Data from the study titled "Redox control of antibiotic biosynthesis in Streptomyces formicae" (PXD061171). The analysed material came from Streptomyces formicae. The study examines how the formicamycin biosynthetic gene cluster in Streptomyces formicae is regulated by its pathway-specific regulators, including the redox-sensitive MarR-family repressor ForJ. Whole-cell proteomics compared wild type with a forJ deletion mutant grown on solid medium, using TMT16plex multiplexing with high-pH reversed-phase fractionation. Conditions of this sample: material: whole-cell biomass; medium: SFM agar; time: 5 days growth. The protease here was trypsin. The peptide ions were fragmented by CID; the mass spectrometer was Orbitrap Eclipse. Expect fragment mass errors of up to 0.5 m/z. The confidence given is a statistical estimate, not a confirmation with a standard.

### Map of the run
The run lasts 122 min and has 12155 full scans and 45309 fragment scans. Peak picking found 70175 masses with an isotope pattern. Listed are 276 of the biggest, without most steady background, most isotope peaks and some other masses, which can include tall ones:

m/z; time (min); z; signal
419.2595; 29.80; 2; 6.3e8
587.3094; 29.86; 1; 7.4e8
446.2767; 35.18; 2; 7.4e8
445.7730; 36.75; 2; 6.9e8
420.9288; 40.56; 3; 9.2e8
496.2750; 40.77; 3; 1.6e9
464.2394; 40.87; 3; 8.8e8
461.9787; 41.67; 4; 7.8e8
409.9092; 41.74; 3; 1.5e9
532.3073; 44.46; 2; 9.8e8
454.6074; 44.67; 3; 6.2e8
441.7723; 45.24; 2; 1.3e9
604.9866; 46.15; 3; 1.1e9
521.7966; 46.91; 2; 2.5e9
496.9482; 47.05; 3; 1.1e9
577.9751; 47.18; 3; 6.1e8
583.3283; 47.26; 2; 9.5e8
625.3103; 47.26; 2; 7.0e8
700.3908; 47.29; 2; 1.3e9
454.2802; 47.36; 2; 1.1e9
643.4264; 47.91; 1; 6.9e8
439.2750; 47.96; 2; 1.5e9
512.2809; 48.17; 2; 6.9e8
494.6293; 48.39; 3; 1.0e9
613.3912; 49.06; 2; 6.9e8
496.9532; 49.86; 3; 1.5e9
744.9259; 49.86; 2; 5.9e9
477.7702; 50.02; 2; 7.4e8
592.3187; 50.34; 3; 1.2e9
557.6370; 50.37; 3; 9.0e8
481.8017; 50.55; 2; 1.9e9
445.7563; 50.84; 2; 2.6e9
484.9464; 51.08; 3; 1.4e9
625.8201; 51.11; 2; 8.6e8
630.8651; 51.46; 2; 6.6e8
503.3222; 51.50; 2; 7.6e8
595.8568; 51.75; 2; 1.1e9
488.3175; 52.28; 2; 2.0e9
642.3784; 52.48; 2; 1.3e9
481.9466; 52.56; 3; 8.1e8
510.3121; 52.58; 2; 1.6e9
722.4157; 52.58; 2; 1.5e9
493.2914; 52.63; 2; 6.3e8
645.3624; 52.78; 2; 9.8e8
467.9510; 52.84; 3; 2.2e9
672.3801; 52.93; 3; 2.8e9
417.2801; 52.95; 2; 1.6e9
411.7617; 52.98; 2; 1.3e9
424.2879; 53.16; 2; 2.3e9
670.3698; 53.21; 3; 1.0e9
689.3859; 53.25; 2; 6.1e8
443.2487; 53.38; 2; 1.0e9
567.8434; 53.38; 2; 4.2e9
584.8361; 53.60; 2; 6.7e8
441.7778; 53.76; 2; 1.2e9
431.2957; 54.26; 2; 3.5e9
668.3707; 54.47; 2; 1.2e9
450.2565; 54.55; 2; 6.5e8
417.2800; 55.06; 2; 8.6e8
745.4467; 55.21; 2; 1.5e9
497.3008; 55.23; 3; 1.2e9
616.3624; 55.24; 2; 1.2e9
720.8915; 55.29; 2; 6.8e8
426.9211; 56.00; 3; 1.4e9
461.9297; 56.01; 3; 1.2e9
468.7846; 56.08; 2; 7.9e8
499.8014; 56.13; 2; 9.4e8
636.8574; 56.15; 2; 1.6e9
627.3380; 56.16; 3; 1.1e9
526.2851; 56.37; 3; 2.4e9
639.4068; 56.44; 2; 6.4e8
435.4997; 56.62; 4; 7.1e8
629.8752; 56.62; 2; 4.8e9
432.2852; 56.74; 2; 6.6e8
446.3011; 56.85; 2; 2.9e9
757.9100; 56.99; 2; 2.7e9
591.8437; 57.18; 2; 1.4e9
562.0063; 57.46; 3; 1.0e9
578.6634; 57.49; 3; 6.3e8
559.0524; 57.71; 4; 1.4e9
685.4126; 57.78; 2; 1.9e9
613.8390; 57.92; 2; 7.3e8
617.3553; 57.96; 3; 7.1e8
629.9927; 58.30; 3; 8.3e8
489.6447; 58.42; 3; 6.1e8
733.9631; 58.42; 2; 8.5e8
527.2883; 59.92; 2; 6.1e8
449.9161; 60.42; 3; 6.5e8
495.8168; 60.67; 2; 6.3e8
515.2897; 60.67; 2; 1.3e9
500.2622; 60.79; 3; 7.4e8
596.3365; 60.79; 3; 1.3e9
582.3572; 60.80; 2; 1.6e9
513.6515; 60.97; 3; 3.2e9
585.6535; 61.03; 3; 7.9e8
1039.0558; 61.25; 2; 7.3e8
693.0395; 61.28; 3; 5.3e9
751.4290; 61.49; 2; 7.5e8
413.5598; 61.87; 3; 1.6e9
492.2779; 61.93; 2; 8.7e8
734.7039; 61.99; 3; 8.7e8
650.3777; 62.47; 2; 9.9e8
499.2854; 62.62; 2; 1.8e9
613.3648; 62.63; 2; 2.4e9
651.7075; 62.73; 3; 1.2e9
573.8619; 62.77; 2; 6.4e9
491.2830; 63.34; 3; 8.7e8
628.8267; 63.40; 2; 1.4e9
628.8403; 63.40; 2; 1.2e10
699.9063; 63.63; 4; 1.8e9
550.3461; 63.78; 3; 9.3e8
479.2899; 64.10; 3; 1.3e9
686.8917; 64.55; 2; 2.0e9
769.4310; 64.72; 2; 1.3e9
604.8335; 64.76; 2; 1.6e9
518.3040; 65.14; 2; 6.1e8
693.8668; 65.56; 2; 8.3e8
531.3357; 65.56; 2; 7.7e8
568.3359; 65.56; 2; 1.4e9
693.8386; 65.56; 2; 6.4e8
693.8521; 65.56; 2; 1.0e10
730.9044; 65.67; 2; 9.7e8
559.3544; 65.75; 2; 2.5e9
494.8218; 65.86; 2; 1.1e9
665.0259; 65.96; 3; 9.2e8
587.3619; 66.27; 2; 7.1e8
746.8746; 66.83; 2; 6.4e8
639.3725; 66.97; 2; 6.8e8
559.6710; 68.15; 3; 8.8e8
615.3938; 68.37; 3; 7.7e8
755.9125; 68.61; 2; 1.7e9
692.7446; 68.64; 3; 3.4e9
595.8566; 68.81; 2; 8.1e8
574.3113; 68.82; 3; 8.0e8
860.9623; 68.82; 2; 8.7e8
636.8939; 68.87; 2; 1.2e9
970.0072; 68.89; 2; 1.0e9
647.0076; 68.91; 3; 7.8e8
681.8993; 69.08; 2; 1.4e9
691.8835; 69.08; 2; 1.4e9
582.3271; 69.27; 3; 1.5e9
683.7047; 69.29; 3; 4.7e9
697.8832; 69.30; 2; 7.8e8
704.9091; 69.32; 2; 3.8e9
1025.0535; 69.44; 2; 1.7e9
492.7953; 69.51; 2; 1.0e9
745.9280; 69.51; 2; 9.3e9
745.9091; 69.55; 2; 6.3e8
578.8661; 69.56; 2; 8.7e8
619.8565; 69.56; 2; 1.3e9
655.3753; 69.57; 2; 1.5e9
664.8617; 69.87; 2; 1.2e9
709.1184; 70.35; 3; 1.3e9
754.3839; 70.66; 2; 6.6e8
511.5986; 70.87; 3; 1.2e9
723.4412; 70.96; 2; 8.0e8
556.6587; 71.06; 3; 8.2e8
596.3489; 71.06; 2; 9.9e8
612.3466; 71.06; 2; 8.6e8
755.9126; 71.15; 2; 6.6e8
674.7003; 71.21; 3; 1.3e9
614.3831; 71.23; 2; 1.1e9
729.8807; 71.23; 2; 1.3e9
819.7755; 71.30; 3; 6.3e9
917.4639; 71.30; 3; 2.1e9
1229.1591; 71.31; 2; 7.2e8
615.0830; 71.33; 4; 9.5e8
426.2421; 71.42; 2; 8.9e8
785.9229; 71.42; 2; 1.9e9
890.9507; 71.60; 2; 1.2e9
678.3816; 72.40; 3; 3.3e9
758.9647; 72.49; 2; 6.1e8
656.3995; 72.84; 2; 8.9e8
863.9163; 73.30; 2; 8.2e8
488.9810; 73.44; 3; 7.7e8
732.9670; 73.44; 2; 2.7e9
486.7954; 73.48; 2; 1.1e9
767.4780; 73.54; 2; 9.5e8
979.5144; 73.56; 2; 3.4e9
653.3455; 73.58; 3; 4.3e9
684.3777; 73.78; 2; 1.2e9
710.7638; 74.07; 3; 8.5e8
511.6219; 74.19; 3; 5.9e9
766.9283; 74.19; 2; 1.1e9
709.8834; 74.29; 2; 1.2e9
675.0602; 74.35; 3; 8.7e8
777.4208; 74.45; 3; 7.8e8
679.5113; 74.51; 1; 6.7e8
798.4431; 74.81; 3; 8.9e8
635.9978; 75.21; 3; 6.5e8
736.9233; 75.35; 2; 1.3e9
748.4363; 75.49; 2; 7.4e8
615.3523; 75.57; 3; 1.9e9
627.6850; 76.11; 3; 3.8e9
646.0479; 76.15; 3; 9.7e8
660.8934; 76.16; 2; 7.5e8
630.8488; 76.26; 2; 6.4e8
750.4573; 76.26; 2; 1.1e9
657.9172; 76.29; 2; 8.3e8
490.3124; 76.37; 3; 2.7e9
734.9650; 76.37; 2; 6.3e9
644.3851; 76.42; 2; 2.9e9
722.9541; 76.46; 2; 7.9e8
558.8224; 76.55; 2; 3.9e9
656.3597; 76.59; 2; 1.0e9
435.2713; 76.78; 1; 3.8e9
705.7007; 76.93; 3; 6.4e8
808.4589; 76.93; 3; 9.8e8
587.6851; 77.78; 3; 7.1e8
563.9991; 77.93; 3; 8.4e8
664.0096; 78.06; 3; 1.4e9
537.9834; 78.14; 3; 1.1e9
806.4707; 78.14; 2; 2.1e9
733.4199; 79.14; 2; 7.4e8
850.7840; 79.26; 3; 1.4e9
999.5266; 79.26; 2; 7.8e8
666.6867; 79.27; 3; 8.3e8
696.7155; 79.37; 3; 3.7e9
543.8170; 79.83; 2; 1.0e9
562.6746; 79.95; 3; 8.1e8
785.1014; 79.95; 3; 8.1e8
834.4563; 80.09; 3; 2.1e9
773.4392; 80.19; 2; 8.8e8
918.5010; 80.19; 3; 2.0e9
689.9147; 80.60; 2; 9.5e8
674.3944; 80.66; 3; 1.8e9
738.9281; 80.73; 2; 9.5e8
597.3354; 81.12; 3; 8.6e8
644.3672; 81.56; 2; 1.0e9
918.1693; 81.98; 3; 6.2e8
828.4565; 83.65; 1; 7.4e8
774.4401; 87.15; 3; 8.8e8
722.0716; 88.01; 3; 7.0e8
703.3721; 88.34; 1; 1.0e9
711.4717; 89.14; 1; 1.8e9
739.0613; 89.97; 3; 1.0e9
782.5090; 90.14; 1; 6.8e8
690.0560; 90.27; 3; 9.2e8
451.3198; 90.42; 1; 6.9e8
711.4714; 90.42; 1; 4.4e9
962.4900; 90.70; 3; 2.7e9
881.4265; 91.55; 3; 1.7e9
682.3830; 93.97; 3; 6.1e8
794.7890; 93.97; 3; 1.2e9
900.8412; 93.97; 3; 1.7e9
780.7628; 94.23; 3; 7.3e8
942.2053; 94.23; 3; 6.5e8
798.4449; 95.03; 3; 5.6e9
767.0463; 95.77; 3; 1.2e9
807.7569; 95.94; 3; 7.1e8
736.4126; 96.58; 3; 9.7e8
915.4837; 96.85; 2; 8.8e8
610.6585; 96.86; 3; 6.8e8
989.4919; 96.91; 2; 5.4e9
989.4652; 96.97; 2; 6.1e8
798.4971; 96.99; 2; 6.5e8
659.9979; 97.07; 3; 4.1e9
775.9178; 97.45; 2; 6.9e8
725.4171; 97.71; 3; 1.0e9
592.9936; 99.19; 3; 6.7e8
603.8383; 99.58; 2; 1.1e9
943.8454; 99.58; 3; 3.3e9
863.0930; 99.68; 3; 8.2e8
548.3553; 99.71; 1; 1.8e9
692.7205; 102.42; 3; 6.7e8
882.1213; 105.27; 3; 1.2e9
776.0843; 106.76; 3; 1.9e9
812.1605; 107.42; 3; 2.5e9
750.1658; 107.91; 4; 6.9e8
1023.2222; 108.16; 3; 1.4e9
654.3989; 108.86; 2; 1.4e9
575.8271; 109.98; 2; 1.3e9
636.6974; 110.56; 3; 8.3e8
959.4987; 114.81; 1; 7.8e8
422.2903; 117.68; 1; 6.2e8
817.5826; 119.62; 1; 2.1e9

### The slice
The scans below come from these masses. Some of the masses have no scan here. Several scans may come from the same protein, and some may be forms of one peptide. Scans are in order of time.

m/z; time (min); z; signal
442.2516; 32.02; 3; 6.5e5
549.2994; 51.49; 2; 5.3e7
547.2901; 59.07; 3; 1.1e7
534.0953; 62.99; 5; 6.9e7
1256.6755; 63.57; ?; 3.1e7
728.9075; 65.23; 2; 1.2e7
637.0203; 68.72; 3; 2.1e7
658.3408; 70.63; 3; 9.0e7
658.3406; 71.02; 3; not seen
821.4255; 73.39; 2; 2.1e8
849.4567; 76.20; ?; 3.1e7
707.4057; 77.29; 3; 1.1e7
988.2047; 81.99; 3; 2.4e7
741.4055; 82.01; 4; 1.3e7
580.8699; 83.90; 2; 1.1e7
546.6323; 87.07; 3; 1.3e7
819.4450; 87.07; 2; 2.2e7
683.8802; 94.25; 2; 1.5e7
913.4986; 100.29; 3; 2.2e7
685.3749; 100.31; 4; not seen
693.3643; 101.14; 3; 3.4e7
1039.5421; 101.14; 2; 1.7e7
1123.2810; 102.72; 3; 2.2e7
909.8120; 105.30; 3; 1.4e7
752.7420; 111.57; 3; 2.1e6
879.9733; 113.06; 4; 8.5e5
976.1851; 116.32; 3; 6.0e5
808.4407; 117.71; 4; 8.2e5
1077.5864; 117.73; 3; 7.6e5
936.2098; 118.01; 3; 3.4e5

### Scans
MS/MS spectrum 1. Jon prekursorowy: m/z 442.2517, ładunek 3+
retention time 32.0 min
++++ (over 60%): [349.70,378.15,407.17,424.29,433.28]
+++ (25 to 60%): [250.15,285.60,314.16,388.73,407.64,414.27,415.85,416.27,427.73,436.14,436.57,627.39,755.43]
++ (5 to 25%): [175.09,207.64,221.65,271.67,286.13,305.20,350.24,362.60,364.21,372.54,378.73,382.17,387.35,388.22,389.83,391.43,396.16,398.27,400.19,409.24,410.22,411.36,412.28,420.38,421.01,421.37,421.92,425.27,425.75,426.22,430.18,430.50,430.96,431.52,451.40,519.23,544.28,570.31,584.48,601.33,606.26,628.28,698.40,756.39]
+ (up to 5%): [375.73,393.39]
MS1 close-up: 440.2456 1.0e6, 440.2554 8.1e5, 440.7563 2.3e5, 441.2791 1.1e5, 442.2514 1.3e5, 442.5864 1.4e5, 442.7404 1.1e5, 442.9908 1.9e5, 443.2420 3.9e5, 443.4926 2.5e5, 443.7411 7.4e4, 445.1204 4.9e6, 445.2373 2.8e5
Putative peptide: (+304.21)-HGAGPGQQLR
Match probability: 0.99
Marked peaks: y_1 (175.09), y_3 (416.27), y_4 (544.28), y_5 (601.33), y_6 (698.40), y_6++ (349.70), y_7 (755.43), y_7++ (378.15), b_1++ (221.65), b_2++ (250.15), b_3 (570.31), b_3++ (285.60), b_4 (627.39), b_4++ (314.16), b_6++ (391.43), b_8++ (519.23), y_3-H2O (398.27), b_6-H2O++ (382.17), prec-H2O+++ (436.57), b_4 isotope (628.28), y_7 isotope (756.39)

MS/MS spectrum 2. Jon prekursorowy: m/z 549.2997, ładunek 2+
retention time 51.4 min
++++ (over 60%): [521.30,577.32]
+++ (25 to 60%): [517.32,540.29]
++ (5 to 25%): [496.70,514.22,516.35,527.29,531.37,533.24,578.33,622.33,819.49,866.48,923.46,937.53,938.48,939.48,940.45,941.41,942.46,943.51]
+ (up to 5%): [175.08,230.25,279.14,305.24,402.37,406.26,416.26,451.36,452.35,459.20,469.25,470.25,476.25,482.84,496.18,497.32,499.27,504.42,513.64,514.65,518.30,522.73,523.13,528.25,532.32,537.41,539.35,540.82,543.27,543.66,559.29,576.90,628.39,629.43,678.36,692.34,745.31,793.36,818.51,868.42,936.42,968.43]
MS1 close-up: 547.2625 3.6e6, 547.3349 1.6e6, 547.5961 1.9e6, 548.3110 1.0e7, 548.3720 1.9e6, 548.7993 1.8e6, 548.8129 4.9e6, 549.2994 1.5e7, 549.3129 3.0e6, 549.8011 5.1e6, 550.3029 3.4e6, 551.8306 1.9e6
Putative peptide: (+304.21)-TDTPFGR
Match probability: 0.98
Marked peaks: y_1 (175.08), y_4 (476.25), y_5 (577.32), b_1 (406.26), b_2 (521.30), b_3 (622.33), b_5 (866.48), b_6 (923.46), y_4-NH3 (459.20), prec-H2O++ (540.29), y_5 isotope (578.33)

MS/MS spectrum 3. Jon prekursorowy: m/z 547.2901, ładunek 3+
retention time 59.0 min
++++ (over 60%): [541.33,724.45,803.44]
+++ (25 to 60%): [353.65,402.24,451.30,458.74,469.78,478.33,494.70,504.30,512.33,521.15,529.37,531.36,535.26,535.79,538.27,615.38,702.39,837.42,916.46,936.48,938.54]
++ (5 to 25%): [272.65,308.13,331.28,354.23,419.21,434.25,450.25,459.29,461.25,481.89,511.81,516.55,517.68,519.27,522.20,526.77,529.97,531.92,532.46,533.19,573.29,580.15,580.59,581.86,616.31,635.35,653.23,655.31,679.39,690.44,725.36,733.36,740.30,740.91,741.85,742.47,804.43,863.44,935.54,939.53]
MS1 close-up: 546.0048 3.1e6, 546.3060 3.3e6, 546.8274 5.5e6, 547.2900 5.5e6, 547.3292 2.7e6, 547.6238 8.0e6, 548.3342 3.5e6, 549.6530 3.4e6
Putative peptide: (+304.21)-SC(+57.02)TALTSHFGVR
Match probability: 0.99
Marked peaks: y_3 (331.28), y_4 (478.33), y_5 (615.38), y_6 (702.39), y_7 (803.44), y_7++ (402.24), y_8 (916.46), y_8++ (458.74), y_9++ (494.70), b_4 (724.45), b_5 (837.42), b_6 (938.54), b_6++ (469.78), b_8++ (581.86), b_9++ (655.31), b_11++ (733.36), b_3-H2O (635.35), b_7-H2O++ (504.30), prec-H2O+++ (541.33), y_5 isotope (616.31), b_4 isotope (725.36), y_7 isotope (804.43)

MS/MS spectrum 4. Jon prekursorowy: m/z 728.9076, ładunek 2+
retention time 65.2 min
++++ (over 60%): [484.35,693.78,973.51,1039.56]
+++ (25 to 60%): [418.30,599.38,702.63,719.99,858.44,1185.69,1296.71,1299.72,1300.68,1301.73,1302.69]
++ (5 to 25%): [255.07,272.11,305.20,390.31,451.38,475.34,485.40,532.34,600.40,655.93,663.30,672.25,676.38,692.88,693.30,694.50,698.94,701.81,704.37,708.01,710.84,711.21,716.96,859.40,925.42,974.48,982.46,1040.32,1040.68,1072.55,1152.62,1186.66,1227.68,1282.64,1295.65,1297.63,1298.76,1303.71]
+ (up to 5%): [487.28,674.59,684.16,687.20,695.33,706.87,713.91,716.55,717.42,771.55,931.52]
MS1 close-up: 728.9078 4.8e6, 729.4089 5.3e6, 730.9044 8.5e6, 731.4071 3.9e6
Putative peptide: (+304.21)-LGGPGGDDVLPR
Match probability: 0.99
Marked peaks: y_2 (272.11), y_4 (484.35), y_5 (599.38), y_7 (771.55), y_9 (925.42), y_10 (982.46), y_11 (1039.56), b_1 (418.30), b_2 (475.34), b_3 (532.34), b_7 (858.44), b_8 (973.51), b_9 (1072.55), b_10 (1185.69), b_11 (1282.64), y_2-NH3 (255.07), a_1 (390.31), prec-H2O++ (719.99), y_4 isotope (485.40), y_5 isotope (600.40), b_7 isotope (859.40), b_8 isotope (974.48), b_10 isotope (1186.66)

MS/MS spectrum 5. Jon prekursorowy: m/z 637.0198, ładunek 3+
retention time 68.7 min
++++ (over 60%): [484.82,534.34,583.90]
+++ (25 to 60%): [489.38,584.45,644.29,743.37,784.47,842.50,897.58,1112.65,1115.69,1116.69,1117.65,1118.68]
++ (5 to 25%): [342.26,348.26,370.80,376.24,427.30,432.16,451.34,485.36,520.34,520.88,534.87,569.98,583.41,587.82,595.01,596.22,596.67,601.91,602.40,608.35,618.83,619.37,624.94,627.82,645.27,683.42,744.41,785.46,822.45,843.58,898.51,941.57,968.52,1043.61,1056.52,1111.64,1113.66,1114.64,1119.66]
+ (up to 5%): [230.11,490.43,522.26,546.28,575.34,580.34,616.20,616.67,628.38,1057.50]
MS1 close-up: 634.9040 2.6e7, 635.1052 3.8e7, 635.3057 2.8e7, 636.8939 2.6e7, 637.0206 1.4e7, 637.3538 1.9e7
Putative peptide: (+304.21)-LAGHGLDVVVPDEAGR
Match probability: 0.99
Marked peaks: y_4 (432.16), y_6 (644.29), y_7 (743.37), y_8 (842.50), y_9 (941.57), y_10 (1056.52), b_2 (489.38), b_3 (546.28), b_4 (683.42), b_4++ (342.26), b_5++ (370.80), b_6++ (427.30), b_7 (968.52), b_7++ (484.82), b_8++ (534.34), b_9++ (583.90), b_2 isotope (490.43), y_6 isotope (645.27), y_7 isotope (744.41), y_8 isotope (843.58), y_10 isotope (1057.50)

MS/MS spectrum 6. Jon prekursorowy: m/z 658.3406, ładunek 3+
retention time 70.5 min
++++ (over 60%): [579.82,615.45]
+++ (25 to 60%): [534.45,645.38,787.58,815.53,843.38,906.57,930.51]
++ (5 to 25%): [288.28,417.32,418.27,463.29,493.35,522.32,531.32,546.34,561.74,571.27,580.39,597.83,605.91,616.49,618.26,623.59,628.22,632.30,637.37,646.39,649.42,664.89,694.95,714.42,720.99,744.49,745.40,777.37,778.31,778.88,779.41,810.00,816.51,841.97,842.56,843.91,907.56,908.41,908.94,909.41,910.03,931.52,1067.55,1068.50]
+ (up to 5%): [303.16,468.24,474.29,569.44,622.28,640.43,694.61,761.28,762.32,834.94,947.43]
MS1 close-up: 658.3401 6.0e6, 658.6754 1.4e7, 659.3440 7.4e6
Putative peptide: (+304.21)-YFYQHDAVVEELR
Match probability: 0.99
Marked peaks: y_2 (288.28), y_3 (417.32), y_4 (546.34), y_5 (645.38), y_6 (744.49), y_7 (815.53), y_8 (930.51), y_9 (1067.55), y_9++ (534.45), b_1 (468.24), b_4 (906.57), b_5++ (522.32), b_6++ (579.82), b_8++ (664.89), b_9++ (714.42), b_10++ (778.88), b_11++ (843.38), b_2 or b_7++ (615.45), y_5 isotope (646.39), y_6 isotope (745.40), y_7 isotope (816.51), b_4 isotope (907.56), y_8 isotope (931.52), y_9 isotope (1068.50)

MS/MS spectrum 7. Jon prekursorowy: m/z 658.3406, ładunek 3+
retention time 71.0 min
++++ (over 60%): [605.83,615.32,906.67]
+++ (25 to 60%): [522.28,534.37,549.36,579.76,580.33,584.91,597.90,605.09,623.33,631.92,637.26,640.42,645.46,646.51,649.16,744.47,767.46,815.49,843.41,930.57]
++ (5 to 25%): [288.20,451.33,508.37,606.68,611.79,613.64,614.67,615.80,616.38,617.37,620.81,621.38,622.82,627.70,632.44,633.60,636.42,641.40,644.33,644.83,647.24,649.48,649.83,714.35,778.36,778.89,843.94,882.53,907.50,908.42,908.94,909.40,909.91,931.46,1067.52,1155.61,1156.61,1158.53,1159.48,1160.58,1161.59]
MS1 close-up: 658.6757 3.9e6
The same precursor as scan 6 and at about the same time. Recurring here: scan 6's b_11++, y_2, y_5, y_6, y_7, y_8, y_9 and y_9++.
Putative peptide: (+304.21)-YFYQHDAVVEELR
Match probability: 0.99
Marked peaks: y_2 (288.20), y_5 (645.46), y_6 (744.47), y_7 (815.49), y_8 (930.57), y_9 (1067.52), y_9++ (534.37), b_4 (906.67), b_5++ (522.28), b_6 (1158.53), b_6++ (579.76), b_9++ (714.35), b_10++ (778.89), b_11++ (843.41), b_7++ or b_2 (615.32), b_4 isotope (907.50), y_8 isotope (931.46)

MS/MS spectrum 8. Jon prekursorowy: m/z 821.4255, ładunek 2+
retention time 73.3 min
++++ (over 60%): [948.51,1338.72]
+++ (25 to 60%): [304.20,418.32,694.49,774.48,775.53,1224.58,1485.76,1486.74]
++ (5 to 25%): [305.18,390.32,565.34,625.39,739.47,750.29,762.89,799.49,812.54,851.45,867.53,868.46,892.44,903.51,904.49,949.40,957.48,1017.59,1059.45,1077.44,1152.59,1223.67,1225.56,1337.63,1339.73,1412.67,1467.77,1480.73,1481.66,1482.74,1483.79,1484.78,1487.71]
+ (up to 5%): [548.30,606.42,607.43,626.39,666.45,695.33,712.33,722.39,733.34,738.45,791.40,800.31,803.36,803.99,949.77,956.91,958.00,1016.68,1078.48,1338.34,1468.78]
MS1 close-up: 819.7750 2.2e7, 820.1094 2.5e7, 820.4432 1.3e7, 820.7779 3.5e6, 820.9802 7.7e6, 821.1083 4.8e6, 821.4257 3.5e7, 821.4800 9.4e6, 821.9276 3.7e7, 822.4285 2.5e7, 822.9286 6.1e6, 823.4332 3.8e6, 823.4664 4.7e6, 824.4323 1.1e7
Putative peptide: (+304.21)-LFEPTPYADER
Match probability: 0.99
Marked peaks: y_2 (304.20), y_6 (750.29), y_7 (851.45), y_8 (948.51), y_9 (1077.44), y_10 (1224.58), b_1 (418.32), b_2 (565.34), b_3 (694.49), b_4 (791.40), b_5 (892.44), b_7 (1152.59), b_8 (1223.67), b_9 (1338.72), b_10 (1467.77), y_6-NH3 (733.34), y_9-H2O (1059.45), a_1 (390.32), a_3 (666.45), prec-H2O++ (812.54), b_3 isotope (695.33), y_8 isotope (949.40), y_9 isotope (1078.48), y_10 isotope (1225.56), b_9 isotope (1339.73), b_10 isotope (1468.78)

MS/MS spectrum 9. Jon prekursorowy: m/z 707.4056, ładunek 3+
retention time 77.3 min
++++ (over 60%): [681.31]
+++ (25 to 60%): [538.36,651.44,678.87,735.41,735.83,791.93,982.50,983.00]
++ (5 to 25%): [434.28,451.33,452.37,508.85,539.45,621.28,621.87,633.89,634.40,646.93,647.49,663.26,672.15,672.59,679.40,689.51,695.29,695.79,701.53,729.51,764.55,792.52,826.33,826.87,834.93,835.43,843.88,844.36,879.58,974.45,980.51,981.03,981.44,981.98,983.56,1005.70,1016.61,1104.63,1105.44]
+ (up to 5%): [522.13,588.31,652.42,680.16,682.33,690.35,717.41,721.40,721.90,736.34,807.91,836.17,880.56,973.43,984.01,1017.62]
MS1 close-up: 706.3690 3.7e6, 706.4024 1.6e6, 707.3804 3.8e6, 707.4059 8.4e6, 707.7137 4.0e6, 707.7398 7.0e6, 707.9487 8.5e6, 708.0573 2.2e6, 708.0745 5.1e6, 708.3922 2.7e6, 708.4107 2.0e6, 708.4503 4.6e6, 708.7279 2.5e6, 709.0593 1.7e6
Putative peptide: (+304.21)-AVLEC(+57.02)AGVHDILSK(+304.21)
Match probability: 0.99
Marked peaks: y_1 (451.33), y_2 (538.36), y_3 (651.44), y_4 (764.55), y_5 (879.58), y_6 (1016.61), y_6++ (508.85), b_3 (588.31), b_4 (717.41), b_8 (1104.63), b_9++ (621.28), b_10++ (678.87), b_11++ (735.41), b_12++ (791.93), b_13++ (835.43), y_1-NH3 (434.28), y_3-NH3 (634.40), a_4 (689.51), prec-H2O+++ (701.53), y_1 isotope (452.37), y_2 isotope (539.45), y_3 isotope (652.42), y_5 isotope (880.56), y_6 isotope (1017.62), b_8 isotope (1105.44)

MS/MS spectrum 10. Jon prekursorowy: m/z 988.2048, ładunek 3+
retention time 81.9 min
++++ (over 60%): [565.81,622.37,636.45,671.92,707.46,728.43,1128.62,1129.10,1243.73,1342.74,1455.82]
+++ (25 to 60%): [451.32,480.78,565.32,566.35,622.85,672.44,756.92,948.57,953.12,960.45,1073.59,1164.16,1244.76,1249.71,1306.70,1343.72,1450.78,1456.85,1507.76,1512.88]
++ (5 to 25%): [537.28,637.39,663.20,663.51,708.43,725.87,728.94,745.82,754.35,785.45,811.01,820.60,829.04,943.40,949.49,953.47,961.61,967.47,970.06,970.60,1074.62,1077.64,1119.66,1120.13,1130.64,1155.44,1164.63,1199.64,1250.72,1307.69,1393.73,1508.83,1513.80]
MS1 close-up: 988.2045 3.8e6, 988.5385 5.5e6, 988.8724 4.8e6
Putative peptide: (+304.21)-TAADPEALGIVIGGSGN(+0.98)GEQIAANK(+304.21)
Match probability: 0.95
Marked peaks: y_1 (451.32), y_2 (565.32), y_3 (636.45), y_4 (707.46), y_5 (820.60), y_6 (948.57), y_7 (1077.64), y_9 (1249.71), y_10 (1306.70), y_11 (1393.73), y_12 (1450.78), y_12++ (725.87), y_13 (1507.76), y_13++ (754.35), y_14++ (811.01), b_4 (663.51), b_7 (960.45), b_7++ (480.78), b_8 (1073.59), b_9 (1130.64), b_11 (1342.74), b_12 (1455.82), b_12++ (728.43), b_13 (1512.88), b_13++ (756.92), b_14++ (785.45), b_15++ (829.04), b_21++ (1128.62), b_22++ (1164.16), b_21-H2O++ (1119.66), b_10 or y_23++ (1243.73), y_3 isotope (637.39), y_4 isotope (708.43), y_6 isotope (949.49), b_7 isotope (961.61), b_8 isotope (1074.62), y_9 isotope (1250.72), y_10 isotope (1307.69), b_11 isotope (1343.72), b_12 isotope (1456.85), y_13 isotope (1508.83), b_13 isotope (1513.80)

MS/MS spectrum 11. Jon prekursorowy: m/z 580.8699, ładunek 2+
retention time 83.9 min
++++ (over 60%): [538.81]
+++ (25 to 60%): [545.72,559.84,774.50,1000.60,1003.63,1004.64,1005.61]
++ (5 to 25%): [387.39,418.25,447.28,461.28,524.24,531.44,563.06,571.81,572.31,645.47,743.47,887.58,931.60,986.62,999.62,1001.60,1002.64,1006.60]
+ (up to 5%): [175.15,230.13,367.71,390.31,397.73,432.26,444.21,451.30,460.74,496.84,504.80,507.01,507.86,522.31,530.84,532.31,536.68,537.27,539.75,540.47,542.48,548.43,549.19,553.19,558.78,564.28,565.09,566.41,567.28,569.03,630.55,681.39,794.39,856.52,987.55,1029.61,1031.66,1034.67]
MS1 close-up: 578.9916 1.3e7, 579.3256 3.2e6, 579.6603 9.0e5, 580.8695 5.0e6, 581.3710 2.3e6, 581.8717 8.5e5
Putative peptide: (+304.21)-LLNELVR
Match probability: 0.98
Marked peaks: y_1 (175.15), y_3 (387.39), y_6 (743.47), b_1 (418.25), b_2 (531.44), b_3 (645.47), b_4 (774.50), b_5 (887.58), b_6 (986.62), a_1 (390.31), prec-H2O++ (571.81), b_2 isotope (532.31), b_6 isotope (987.55)

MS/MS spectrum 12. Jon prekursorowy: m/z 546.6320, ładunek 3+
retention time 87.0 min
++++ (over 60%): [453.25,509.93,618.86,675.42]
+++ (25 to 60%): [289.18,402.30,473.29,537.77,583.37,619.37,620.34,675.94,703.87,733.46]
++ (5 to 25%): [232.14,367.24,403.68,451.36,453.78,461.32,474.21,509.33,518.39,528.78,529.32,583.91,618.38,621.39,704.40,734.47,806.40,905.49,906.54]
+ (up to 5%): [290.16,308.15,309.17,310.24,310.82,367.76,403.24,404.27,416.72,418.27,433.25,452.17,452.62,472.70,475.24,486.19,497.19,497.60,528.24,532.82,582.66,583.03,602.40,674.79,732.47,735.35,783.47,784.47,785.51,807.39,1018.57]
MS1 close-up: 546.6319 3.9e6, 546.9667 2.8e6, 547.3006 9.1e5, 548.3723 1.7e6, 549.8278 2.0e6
Putative peptide: (+304.21)-EDADAVLFAIGGR
Match probability: 0.99
Marked peaks: y_2 (232.14), y_3 (289.18), y_4 (402.30), y_5 (473.29), y_7 (733.46), y_7++ (367.24), y_8++ (416.72), b_5 (806.40), b_5++ (403.68), b_6 (905.49), b_6++ (453.25), b_8++ (583.37), b_9++ (618.86), b_10++ (675.42), b_11++ (703.87), b_12++ (732.47), y_10++ or b_7++ (509.93), y_6 or b_3 (620.34), y_4 isotope (403.24), y_5 isotope (474.21), y_7 isotope (734.47), b_5 isotope (807.39), b_6 isotope (906.54)

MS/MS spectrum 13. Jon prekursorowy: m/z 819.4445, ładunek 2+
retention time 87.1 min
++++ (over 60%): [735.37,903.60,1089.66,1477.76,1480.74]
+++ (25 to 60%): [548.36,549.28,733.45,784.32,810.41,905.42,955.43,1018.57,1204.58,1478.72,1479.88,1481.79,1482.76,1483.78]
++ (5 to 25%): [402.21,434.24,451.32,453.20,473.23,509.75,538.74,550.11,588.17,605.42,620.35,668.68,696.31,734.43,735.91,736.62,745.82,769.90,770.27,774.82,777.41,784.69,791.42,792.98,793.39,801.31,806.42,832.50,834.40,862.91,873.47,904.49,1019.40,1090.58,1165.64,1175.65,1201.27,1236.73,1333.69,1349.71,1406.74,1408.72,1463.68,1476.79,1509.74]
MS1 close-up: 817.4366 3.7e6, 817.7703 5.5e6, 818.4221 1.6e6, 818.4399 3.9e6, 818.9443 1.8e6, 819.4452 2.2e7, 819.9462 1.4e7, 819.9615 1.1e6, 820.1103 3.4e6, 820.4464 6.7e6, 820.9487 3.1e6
Same neutral mass as scan 12, in a different charge state and at about the same time. Shared peaks include that scan's b_5, b_6, y_4, y_5 and y_7.
Putative peptide: (+304.21)-EDADAVLFAIGGR
Match probability: 0.99
Marked peaks: y_4 (402.21), y_5 (473.23), y_7 (733.45), y_8 (832.50), y_9 (903.60), y_10 (1018.57), y_10++ (509.75), y_11 (1089.66), y_12 (1204.58), b_1 (434.24), b_2 (549.28), b_4 (735.37), b_5 (806.42), b_6 (905.42), b_8 (1165.64), b_9 (1236.73), b_10 (1349.71), b_11 (1406.74), b_12 (1463.68), b_3 or y_6 (620.35), prec-H2O++ (810.41), b_2 isotope (550.11), y_7 isotope (734.43), y_9 isotope (904.49), y_10 isotope (1019.40), y_11 isotope (1090.58)

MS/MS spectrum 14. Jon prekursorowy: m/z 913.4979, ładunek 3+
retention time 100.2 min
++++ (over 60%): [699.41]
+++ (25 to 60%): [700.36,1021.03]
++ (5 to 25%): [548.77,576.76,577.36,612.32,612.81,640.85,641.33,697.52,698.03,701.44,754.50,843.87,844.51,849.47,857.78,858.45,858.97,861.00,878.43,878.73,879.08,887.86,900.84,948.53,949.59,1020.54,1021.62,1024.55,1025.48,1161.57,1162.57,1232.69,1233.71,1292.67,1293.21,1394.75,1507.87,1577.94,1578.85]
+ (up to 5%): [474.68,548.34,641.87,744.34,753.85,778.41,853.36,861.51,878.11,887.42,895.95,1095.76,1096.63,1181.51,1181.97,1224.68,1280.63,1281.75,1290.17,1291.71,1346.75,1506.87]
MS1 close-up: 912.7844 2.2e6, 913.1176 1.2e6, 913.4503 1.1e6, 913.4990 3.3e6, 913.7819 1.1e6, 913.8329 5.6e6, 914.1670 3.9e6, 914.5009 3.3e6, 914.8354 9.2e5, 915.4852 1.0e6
Putative peptide: (+304.21)-TGSLDAVFGAGLIAHLPDPAENLR
Match probability: 0.90
Marked peaks: y_6 (699.41), y_9 (1024.55), y_10 (1161.57), y_11 (1232.69), y_17++ (895.95), b_5 (778.41), b_6 (849.47), b_7 (948.53), b_9++ (576.76), b_11 (1280.63), b_11++ (640.85), b_12++ (697.52), b_13 (1506.87), b_14 (1577.94), b_15++ (858.45), b_18++ (1021.03), y_6 isotope (700.36), b_7 isotope (949.59), y_9 isotope (1025.48), y_10 isotope (1162.57), b_11 isotope (1281.75), b_13 isotope (1507.87)

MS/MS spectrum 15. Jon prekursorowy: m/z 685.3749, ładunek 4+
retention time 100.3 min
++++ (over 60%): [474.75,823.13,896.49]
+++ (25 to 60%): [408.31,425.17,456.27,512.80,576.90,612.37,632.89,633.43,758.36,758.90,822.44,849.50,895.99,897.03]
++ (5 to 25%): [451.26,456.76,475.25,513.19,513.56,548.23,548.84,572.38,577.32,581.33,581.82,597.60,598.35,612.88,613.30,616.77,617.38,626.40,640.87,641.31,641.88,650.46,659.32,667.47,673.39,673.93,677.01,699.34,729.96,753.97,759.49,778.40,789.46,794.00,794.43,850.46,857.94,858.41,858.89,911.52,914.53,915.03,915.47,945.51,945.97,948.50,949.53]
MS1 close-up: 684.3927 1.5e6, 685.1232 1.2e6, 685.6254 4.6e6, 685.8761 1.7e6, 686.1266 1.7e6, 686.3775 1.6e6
The same neutral mass as scan 14, in a different charge state and at about the same time. Recurring here: scan 14's b_5, b_6, b_7, y_6 and y_17++.
Putative peptide: (+304.21)-TGSLDAVFGAGLIAHLPDPAENLR
Match probability: 0.99
Marked peaks: y_6 (699.34), y_8 (911.52), y_8++ (456.27), y_12++ (673.39), y_13++ (729.96), y_14++ (758.36), y_15++ (794.00), y_16++ (822.44), y_17++ (895.99), y_18++ (945.51), b_5 (778.40), b_6 (849.50), b_7 (948.50), b_14++ (789.46), b_15++ (857.94), b_16++ (914.53), b_6 isotope (850.46), b_7 isotope (949.53)

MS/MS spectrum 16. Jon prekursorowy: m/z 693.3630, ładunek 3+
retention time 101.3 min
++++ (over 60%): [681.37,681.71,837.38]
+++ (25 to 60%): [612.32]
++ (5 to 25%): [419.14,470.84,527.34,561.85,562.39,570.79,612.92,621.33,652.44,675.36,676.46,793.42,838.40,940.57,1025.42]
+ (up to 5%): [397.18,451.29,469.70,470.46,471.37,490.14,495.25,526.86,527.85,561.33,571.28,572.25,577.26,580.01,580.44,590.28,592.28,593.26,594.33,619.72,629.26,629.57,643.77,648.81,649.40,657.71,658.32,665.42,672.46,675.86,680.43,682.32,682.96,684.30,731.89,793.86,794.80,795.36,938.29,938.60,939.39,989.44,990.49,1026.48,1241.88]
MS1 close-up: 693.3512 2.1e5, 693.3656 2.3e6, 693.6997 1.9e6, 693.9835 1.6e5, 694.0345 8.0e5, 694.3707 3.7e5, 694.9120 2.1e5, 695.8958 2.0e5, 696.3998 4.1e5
Putative peptide: (+304.21)-FVEIFLSTPYSGEER
Match probability: 0.90
Marked peaks: y_4 (490.14), y_5 (577.26), y_7 (837.38), y_7++ (419.14), y_8 (938.29), y_8++ (469.70), y_9 (1025.42), b_3 (680.43), b_4 (793.42), b_5 (940.57), b_5++ (470.84), b_6++ (527.34), b_7++ (570.79), b_8 (1241.88), b_7-H2O++ (561.85), b_8-H2O++ (612.32), a_3 (652.44), y_7 isotope (838.40), y_9 isotope (1026.48)

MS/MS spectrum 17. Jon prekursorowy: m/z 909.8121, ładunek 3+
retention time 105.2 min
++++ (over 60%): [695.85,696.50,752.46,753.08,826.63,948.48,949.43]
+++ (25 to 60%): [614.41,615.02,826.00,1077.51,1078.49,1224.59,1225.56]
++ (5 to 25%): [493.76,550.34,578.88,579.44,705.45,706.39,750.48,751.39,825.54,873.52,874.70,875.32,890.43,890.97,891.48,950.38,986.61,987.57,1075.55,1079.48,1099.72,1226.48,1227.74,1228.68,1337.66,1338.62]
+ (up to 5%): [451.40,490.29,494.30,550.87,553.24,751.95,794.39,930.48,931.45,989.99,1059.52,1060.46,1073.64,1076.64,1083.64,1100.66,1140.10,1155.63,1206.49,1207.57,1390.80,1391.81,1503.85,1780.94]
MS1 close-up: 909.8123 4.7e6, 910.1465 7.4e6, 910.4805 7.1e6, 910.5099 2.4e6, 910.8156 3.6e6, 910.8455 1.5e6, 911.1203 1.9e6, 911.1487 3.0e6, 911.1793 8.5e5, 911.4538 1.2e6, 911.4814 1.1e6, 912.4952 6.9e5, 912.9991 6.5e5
Against scan 8, this peptide measures about 1085.58 Da heavier. The peaks in common include scan 8's y_6, y_8, y_9 and y_10. Shifted by that mass: that scan's b_1 to 1503.85 (b_12 here).
Putative peptide: (+304.21)-ATEVPAILGAYLFEPTPYADER
Match probability: 0.99
Marked peaks: y_4 (490.29), y_6 (750.48), y_8 (948.48), y_9 (1077.51), y_10 (1224.59), y_11 (1337.66), b_4 (705.45), b_6 (873.52), b_7 (986.61), b_8 (1099.72), b_9++ (578.88), b_10 (1227.74), b_10++ (614.41), b_11 (1390.80), b_11++ (695.85), b_12 (1503.85), b_12++ (752.46), b_13++ (826.00), b_14++ (890.97), y_8-H2O (930.48), y_9-H2O (1059.52), y_10-H2O (1206.49), b_4 isotope (706.39), y_6 isotope (751.39), y_8 isotope (949.43), b_7 isotope (987.57), y_9 isotope (1078.49), b_8 isotope (1100.66), y_10 isotope (1225.56), b_10 isotope (1228.68), y_11 isotope (1338.62)

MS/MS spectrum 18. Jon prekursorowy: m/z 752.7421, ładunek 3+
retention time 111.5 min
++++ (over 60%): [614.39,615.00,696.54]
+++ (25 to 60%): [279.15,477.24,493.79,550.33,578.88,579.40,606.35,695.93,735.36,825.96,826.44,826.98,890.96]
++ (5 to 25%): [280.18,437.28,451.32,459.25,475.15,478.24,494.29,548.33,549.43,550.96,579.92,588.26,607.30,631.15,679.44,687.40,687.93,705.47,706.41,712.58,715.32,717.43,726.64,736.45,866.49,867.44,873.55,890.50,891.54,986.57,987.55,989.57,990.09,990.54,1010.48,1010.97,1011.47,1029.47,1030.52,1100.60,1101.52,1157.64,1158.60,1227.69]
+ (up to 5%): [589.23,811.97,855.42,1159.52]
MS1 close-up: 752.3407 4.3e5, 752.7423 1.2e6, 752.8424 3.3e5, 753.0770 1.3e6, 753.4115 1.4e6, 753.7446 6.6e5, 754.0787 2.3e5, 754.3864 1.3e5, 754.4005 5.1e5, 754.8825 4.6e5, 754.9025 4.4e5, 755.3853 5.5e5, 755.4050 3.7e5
Compared with scan 17, this peptide measures about 471.21 Da lighter. The peaks in common include scan 17's b_6, b_7, b_9++, b_10, b_10++, b_11++, b_13++ and b_14++. Shifted by that mass: scan 17's y_6 to 279.15 (y_2 here), y_11 to 866.49 (y_7 here).
Putative peptide: (+304.21)-ATEVPAILGAYLFEPTPY
Match probability: 0.99
Marked peaks: y_2 (279.15), y_7 (866.49), y_8 (1029.47), y_9 (1100.60), y_10 (1157.64), b_4 (705.47), b_6 (873.55), b_7 (986.57), b_9++ (578.88), b_10 (1227.69), b_10++ (614.39), b_11++ (695.93), b_13++ (826.44), b_14++ (890.96), b_16++ (989.57), y_6-H2O (735.36), y_8-H2O (1011.47), b_6-H2O (855.42), y_4 or b_2 (477.24), y_5 or b_3 (606.35), b_4 isotope (706.41), y_6-H2O isotope (736.45), b_7 isotope (987.55)

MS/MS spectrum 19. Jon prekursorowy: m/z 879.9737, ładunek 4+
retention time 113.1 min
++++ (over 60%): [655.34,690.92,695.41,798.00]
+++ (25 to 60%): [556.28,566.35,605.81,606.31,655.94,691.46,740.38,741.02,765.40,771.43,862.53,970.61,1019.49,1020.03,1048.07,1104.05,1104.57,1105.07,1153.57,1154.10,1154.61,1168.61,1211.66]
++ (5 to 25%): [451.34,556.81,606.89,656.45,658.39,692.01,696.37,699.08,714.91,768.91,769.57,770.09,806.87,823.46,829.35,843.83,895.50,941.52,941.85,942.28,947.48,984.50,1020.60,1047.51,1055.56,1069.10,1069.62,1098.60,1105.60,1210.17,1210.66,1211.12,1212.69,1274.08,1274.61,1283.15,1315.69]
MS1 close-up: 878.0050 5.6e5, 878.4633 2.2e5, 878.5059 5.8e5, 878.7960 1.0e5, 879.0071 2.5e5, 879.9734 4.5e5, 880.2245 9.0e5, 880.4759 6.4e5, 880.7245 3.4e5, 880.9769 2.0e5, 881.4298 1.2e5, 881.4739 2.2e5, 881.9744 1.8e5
Putative peptide: unknown

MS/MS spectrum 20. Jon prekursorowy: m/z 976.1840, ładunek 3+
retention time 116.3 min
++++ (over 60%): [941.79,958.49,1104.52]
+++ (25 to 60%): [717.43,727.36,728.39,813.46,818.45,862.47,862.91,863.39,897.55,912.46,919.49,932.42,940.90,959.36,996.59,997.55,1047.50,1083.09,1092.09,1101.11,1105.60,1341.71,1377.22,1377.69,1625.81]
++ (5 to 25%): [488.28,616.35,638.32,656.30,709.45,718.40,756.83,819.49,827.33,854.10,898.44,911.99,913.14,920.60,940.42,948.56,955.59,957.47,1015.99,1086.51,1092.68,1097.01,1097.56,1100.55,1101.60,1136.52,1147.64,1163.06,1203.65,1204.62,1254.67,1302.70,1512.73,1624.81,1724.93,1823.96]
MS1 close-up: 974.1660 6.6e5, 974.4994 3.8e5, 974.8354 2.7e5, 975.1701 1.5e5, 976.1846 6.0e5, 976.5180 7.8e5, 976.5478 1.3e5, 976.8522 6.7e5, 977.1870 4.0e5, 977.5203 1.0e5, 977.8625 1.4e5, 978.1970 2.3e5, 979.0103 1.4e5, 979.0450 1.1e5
Putative peptide: TAIADLAAGLVEEGEAIVVGAGTTTQELAR
Match probability: 0.99
Marked peaks: y_4 (488.28), y_5 (616.35), y_6 (717.43), y_7 (818.45), y_8 (919.49), y_10 (1047.50), y_11 (1104.52), y_12 (1203.65), y_13 (1302.70), y_20++ (1015.99), y_22++ (1100.55), y_23++ (1136.52), y_28++ (1377.69), b_7 (656.30), b_8 (727.36), b_10 (897.55), b_11 (996.59), b_13 (1254.67), b_16++ (756.83), b_17 (1624.81), b_18++ (862.91), b_19++ (912.46), b_20++ (940.90), b_29++ (1377.22), y_9-H2O (958.49), y_11-H2O (1086.51), b_7-H2O (638.32), b_8-H2O (709.45), y_19-NH3++ or y_19-H2O++ (957.47), y_6 isotope (718.40), y_7 isotope (819.49), b_10 isotope (898.44), y_8 isotope (920.60), y_9-H2O isotope (959.36)

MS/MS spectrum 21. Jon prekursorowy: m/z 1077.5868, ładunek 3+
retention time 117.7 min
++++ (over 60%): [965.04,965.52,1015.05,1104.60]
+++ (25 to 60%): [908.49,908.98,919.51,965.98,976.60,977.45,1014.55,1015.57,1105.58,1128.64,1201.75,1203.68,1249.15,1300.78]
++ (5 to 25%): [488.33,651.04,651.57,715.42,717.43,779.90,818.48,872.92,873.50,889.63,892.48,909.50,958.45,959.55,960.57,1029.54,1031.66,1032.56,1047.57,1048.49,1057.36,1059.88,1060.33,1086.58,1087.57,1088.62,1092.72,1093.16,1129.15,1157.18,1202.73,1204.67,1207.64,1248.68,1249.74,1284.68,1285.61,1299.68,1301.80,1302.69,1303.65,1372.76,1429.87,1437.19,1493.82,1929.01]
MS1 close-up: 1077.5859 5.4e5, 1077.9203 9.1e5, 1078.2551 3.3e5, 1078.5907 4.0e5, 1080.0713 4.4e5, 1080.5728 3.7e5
Relative to scan 20, the neutral mass is about 304.21 Da heavier. The peaks in common include scan 20's y_4, y_6, y_7, y_8, y_10, y_11, y_12 and y_13. Moved by the same mass, divided by the ion's charge: scan 20's b_7 to 960.57, b_8 to 1031.66, b_10 to 1201.75, b_11 to 1300.78, b_16++ to 908.98.
Putative peptide: (+304.21)-TAIADLAAGLVEEGEAIVVGAGTTTQELAR
Match probability: 0.99
Marked peaks: y_4 (488.33), y_6 (717.43), y_7 (818.48), y_8 (919.51), y_9 (976.60), y_10 (1047.57), y_11 (1104.60), y_12 (1203.68), y_13 (1302.69), b_6 (889.63), b_7 (960.57), b_8 (1031.66), b_10 (1201.75), b_11 (1300.78), b_11++ (651.04), b_12 (1429.87), b_15++ (872.92), b_16++ (908.98), b_17 (1929.01), b_17++ (965.52), b_18++ (1015.05), b_20++ (1092.72), b_23++ (1207.64), b_27++ (1437.19), y_10-H2O (1029.54), y_11-H2O (1086.58), y_11-NH3 (1087.57), y_13-H2O (1284.68), y_18-H2O++ (892.48), b_24-H2O++ (1248.68), y_9 isotope (977.45), b_8 isotope (1032.56), y_10 isotope (1048.49), y_11 isotope (1105.58), b_10 isotope (1202.73), y_12 isotope (1204.67), y_13-H2O isotope (1285.61), b_11 isotope (1301.80), y_13 isotope (1303.65)

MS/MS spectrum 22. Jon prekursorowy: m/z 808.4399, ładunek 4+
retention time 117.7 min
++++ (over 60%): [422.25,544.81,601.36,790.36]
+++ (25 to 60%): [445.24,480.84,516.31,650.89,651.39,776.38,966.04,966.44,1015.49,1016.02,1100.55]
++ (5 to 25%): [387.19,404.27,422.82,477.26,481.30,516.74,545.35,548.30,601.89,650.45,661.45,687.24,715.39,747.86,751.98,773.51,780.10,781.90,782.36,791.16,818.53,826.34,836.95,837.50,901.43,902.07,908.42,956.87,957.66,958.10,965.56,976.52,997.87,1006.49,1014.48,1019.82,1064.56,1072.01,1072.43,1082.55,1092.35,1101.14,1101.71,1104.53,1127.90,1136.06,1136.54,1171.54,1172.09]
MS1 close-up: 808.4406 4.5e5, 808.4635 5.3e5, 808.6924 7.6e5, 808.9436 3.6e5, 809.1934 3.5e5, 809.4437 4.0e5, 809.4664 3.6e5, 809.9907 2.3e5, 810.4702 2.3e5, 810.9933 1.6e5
Same neutral mass as scan 21, at another charge and at about the same time. The peaks in common include scan 21's y_7, y_9 and y_11.
Putative peptide: (+304.21)-TAIADLAAGLVEEGEAIVVGAGTTTQELAR
Match probability: 0.99
Marked peaks: y_7 (818.53), y_9 (976.52), y_11 (1104.53), y_17++ (836.95), y_19++ (966.04), y_20++ (1015.49), y_21++ (1072.01), y_22++ (1100.55), y_23++ (1136.54), y_24++ (1172.09), b_2 (477.26), b_4 (661.45), b_5 (776.38), b_16++ (908.42), b_18++ (1014.48), y_18++ or y_8-H2O (901.43)

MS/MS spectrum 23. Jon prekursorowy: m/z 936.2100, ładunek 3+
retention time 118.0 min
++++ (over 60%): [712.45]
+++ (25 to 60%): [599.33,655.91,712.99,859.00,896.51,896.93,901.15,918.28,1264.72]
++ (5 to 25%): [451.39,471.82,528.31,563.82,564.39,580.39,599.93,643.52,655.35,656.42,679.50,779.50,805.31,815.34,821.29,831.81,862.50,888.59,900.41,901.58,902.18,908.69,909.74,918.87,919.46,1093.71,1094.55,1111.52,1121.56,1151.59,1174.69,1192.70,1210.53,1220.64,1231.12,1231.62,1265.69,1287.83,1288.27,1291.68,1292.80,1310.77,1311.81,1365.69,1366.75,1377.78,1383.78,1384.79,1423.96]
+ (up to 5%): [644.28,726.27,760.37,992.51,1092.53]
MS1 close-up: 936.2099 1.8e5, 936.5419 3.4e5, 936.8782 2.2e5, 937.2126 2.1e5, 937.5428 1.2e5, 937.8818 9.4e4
Putative peptide: (+304.21)-APVAIDALAALLPAALEEDQALLLT
Match probability: 0.60
Could also be: other [0.40]
Marked peaks: y_13 (1383.78), b_4 (643.52), b_11 (1310.77), b_11++ (655.91), b_12 (1423.96), b_12++ (712.45), b_16++ (888.59), b_21++ (1174.69), b_22++ (1231.62), b_23++ (1287.83), y_13-H2O (1365.69), b_9++ or y_10-H2O++ (563.82), b_11 isotope (1311.81), y_13-H2O isotope (1366.75), y_13 isotope (1384.79)

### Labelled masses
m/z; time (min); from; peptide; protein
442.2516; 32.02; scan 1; (+304.21)-HGAGPGQQLR; Putative DeoR-family transcriptional regulator (A0A291QED3)
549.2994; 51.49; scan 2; (+304.21)-TDTPFGR; proS
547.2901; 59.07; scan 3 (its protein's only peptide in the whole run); (+304.21)-SC(+57.02)TALTSHFGVR; YwqJ-like deaminase (A0A291Q9G6) (rests on one peptide)
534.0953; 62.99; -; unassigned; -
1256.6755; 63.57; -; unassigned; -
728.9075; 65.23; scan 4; (+304.21)-LGGPGGDDVLPR; 6-phospho-beta-glucosidase (A0A291Q7X4)
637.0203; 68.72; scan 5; (+304.21)-LAGHGLDVVVPDEAGR; Aspartate racemase (A0A291Q9U4)
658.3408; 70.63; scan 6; (+304.21)-YFYQHDAVVEELR; 6-phospho-beta-glucosidase (A0A291Q7X4)
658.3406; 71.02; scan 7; (+304.21)-YFYQHDAVVEELR; 6-phospho-beta-glucosidase (A0A291Q7X4)
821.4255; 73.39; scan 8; (+304.21)-LFEPTPYADER; dTDP-4-dehydrorhamnose 3,5-epimerase (A0A291Q0Z2)
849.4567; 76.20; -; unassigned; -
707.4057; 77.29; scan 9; (+304.21)-AVLEC(+57.02)AGVHDILSK(+304.21); rpsE
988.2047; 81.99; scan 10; (+304.21)-TAADPEALGIVIGGSGN(+0.98)GEQIAANK(+304.21); Ribose-5-phosphate isomerase B (A0A291Q8M2)
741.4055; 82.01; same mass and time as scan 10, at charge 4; (+304.21)-TAADPEALGIVIGGSGN(+0.98)GEQIAANK(+304.21); Ribose-5-phosphate isomerase B (A0A291Q8M2)
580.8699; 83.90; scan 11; (+304.21)-LLNELVR; Aspartate racemase (A0A291Q9U4)
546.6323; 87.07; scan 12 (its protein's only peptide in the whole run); (+304.21)-EDADAVLFAIGGR; Lipoprotein (A0A291QET4) (rests on one peptide)
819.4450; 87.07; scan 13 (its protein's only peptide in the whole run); (+304.21)-EDADAVLFAIGGR; Lipoprotein (A0A291QET4) (rests on one peptide)
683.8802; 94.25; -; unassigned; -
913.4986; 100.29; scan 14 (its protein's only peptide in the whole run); (+304.21)-TGSLDAVFGAGLIAHLPDPAENLR; Putative methyltransferase (A0A291Q1G1) (rests on one peptide)
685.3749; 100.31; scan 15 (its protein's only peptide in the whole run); (+304.21)-TGSLDAVFGAGLIAHLPDPAENLR; Putative methyltransferase (A0A291Q1G1) (rests on one peptide)
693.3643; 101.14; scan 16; (+304.21)-FVEIFLSTPYSGEER; Ribose-5-phosphate isomerase B (A0A291Q8M2)
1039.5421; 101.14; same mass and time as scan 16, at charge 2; (+304.21)-FVEIFLSTPYSGEER; Ribose-5-phosphate isomerase B (A0A291Q8M2)
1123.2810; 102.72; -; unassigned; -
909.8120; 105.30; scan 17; (+304.21)-ATEVPAILGAYLFEPTPYADER; dTDP-4-dehydrorhamnose 3,5-epimerase (A0A291Q0Z2)
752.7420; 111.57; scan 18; (+304.21)-ATEVPAILGAYLFEPTPY; dTDP-4-dehydrorhamnose 3,5-epimerase (A0A291Q0Z2)
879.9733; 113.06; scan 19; unassigned; -
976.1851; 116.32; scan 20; TAIADLAAGLVEEGEAIVVGAGTTTQELAR; Putative DeoR-family transcriptional regulator (A0A291QED3)
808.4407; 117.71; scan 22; (+304.21)-TAIADLAAGLVEEGEAIVVGAGTTTQELAR; Putative DeoR-family transcriptional regulator (A0A291QED3)
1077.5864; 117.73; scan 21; (+304.21)-TAIADLAAGLVEEGEAIVVGAGTTTQELAR; Putative DeoR-family transcriptional regulator (A0A291QED3)
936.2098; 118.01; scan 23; (+304.21)-APVAIDALAALLPAALEEDQALLLT (uncertain); proS, if the peptide is right

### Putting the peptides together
- Scans 1, 20, 21 and 22: 2 peptides of Putative DeoR-family transcriptional regulator (KY5_5053, A0A291QED3). These scans cover residues 68-97 and 280-289 of its 311 residues.
- Scans 4, 6 and 7: 2 peptides of 6-phospho-beta-glucosidase (KY5_2803, A0A291Q7X4). These scans cover residues 203-214 and 247-259 of its 421 residues.
- Scans 5 and 11: 2 peptides of Aspartate racemase (KY5_3235c, A0A291Q9U4). These scans cover residues 21-27 and 138-153 of its 233 residues.
- Scans 8, 17 and 18: 3 peptides of dTDP-4-dehydrorhamnose 3,5-epimerase (KY5_0148c, A0A291Q0Z2). These scans cover residues 3-24 of its 183 residues.
- Scans 10 and 16: 2 peptides of Ribose-5-phosphate isomerase B (KY5_2756c, A0A291Q8M2). These scans cover residues 54-78 and 120-134 of its 161 residues.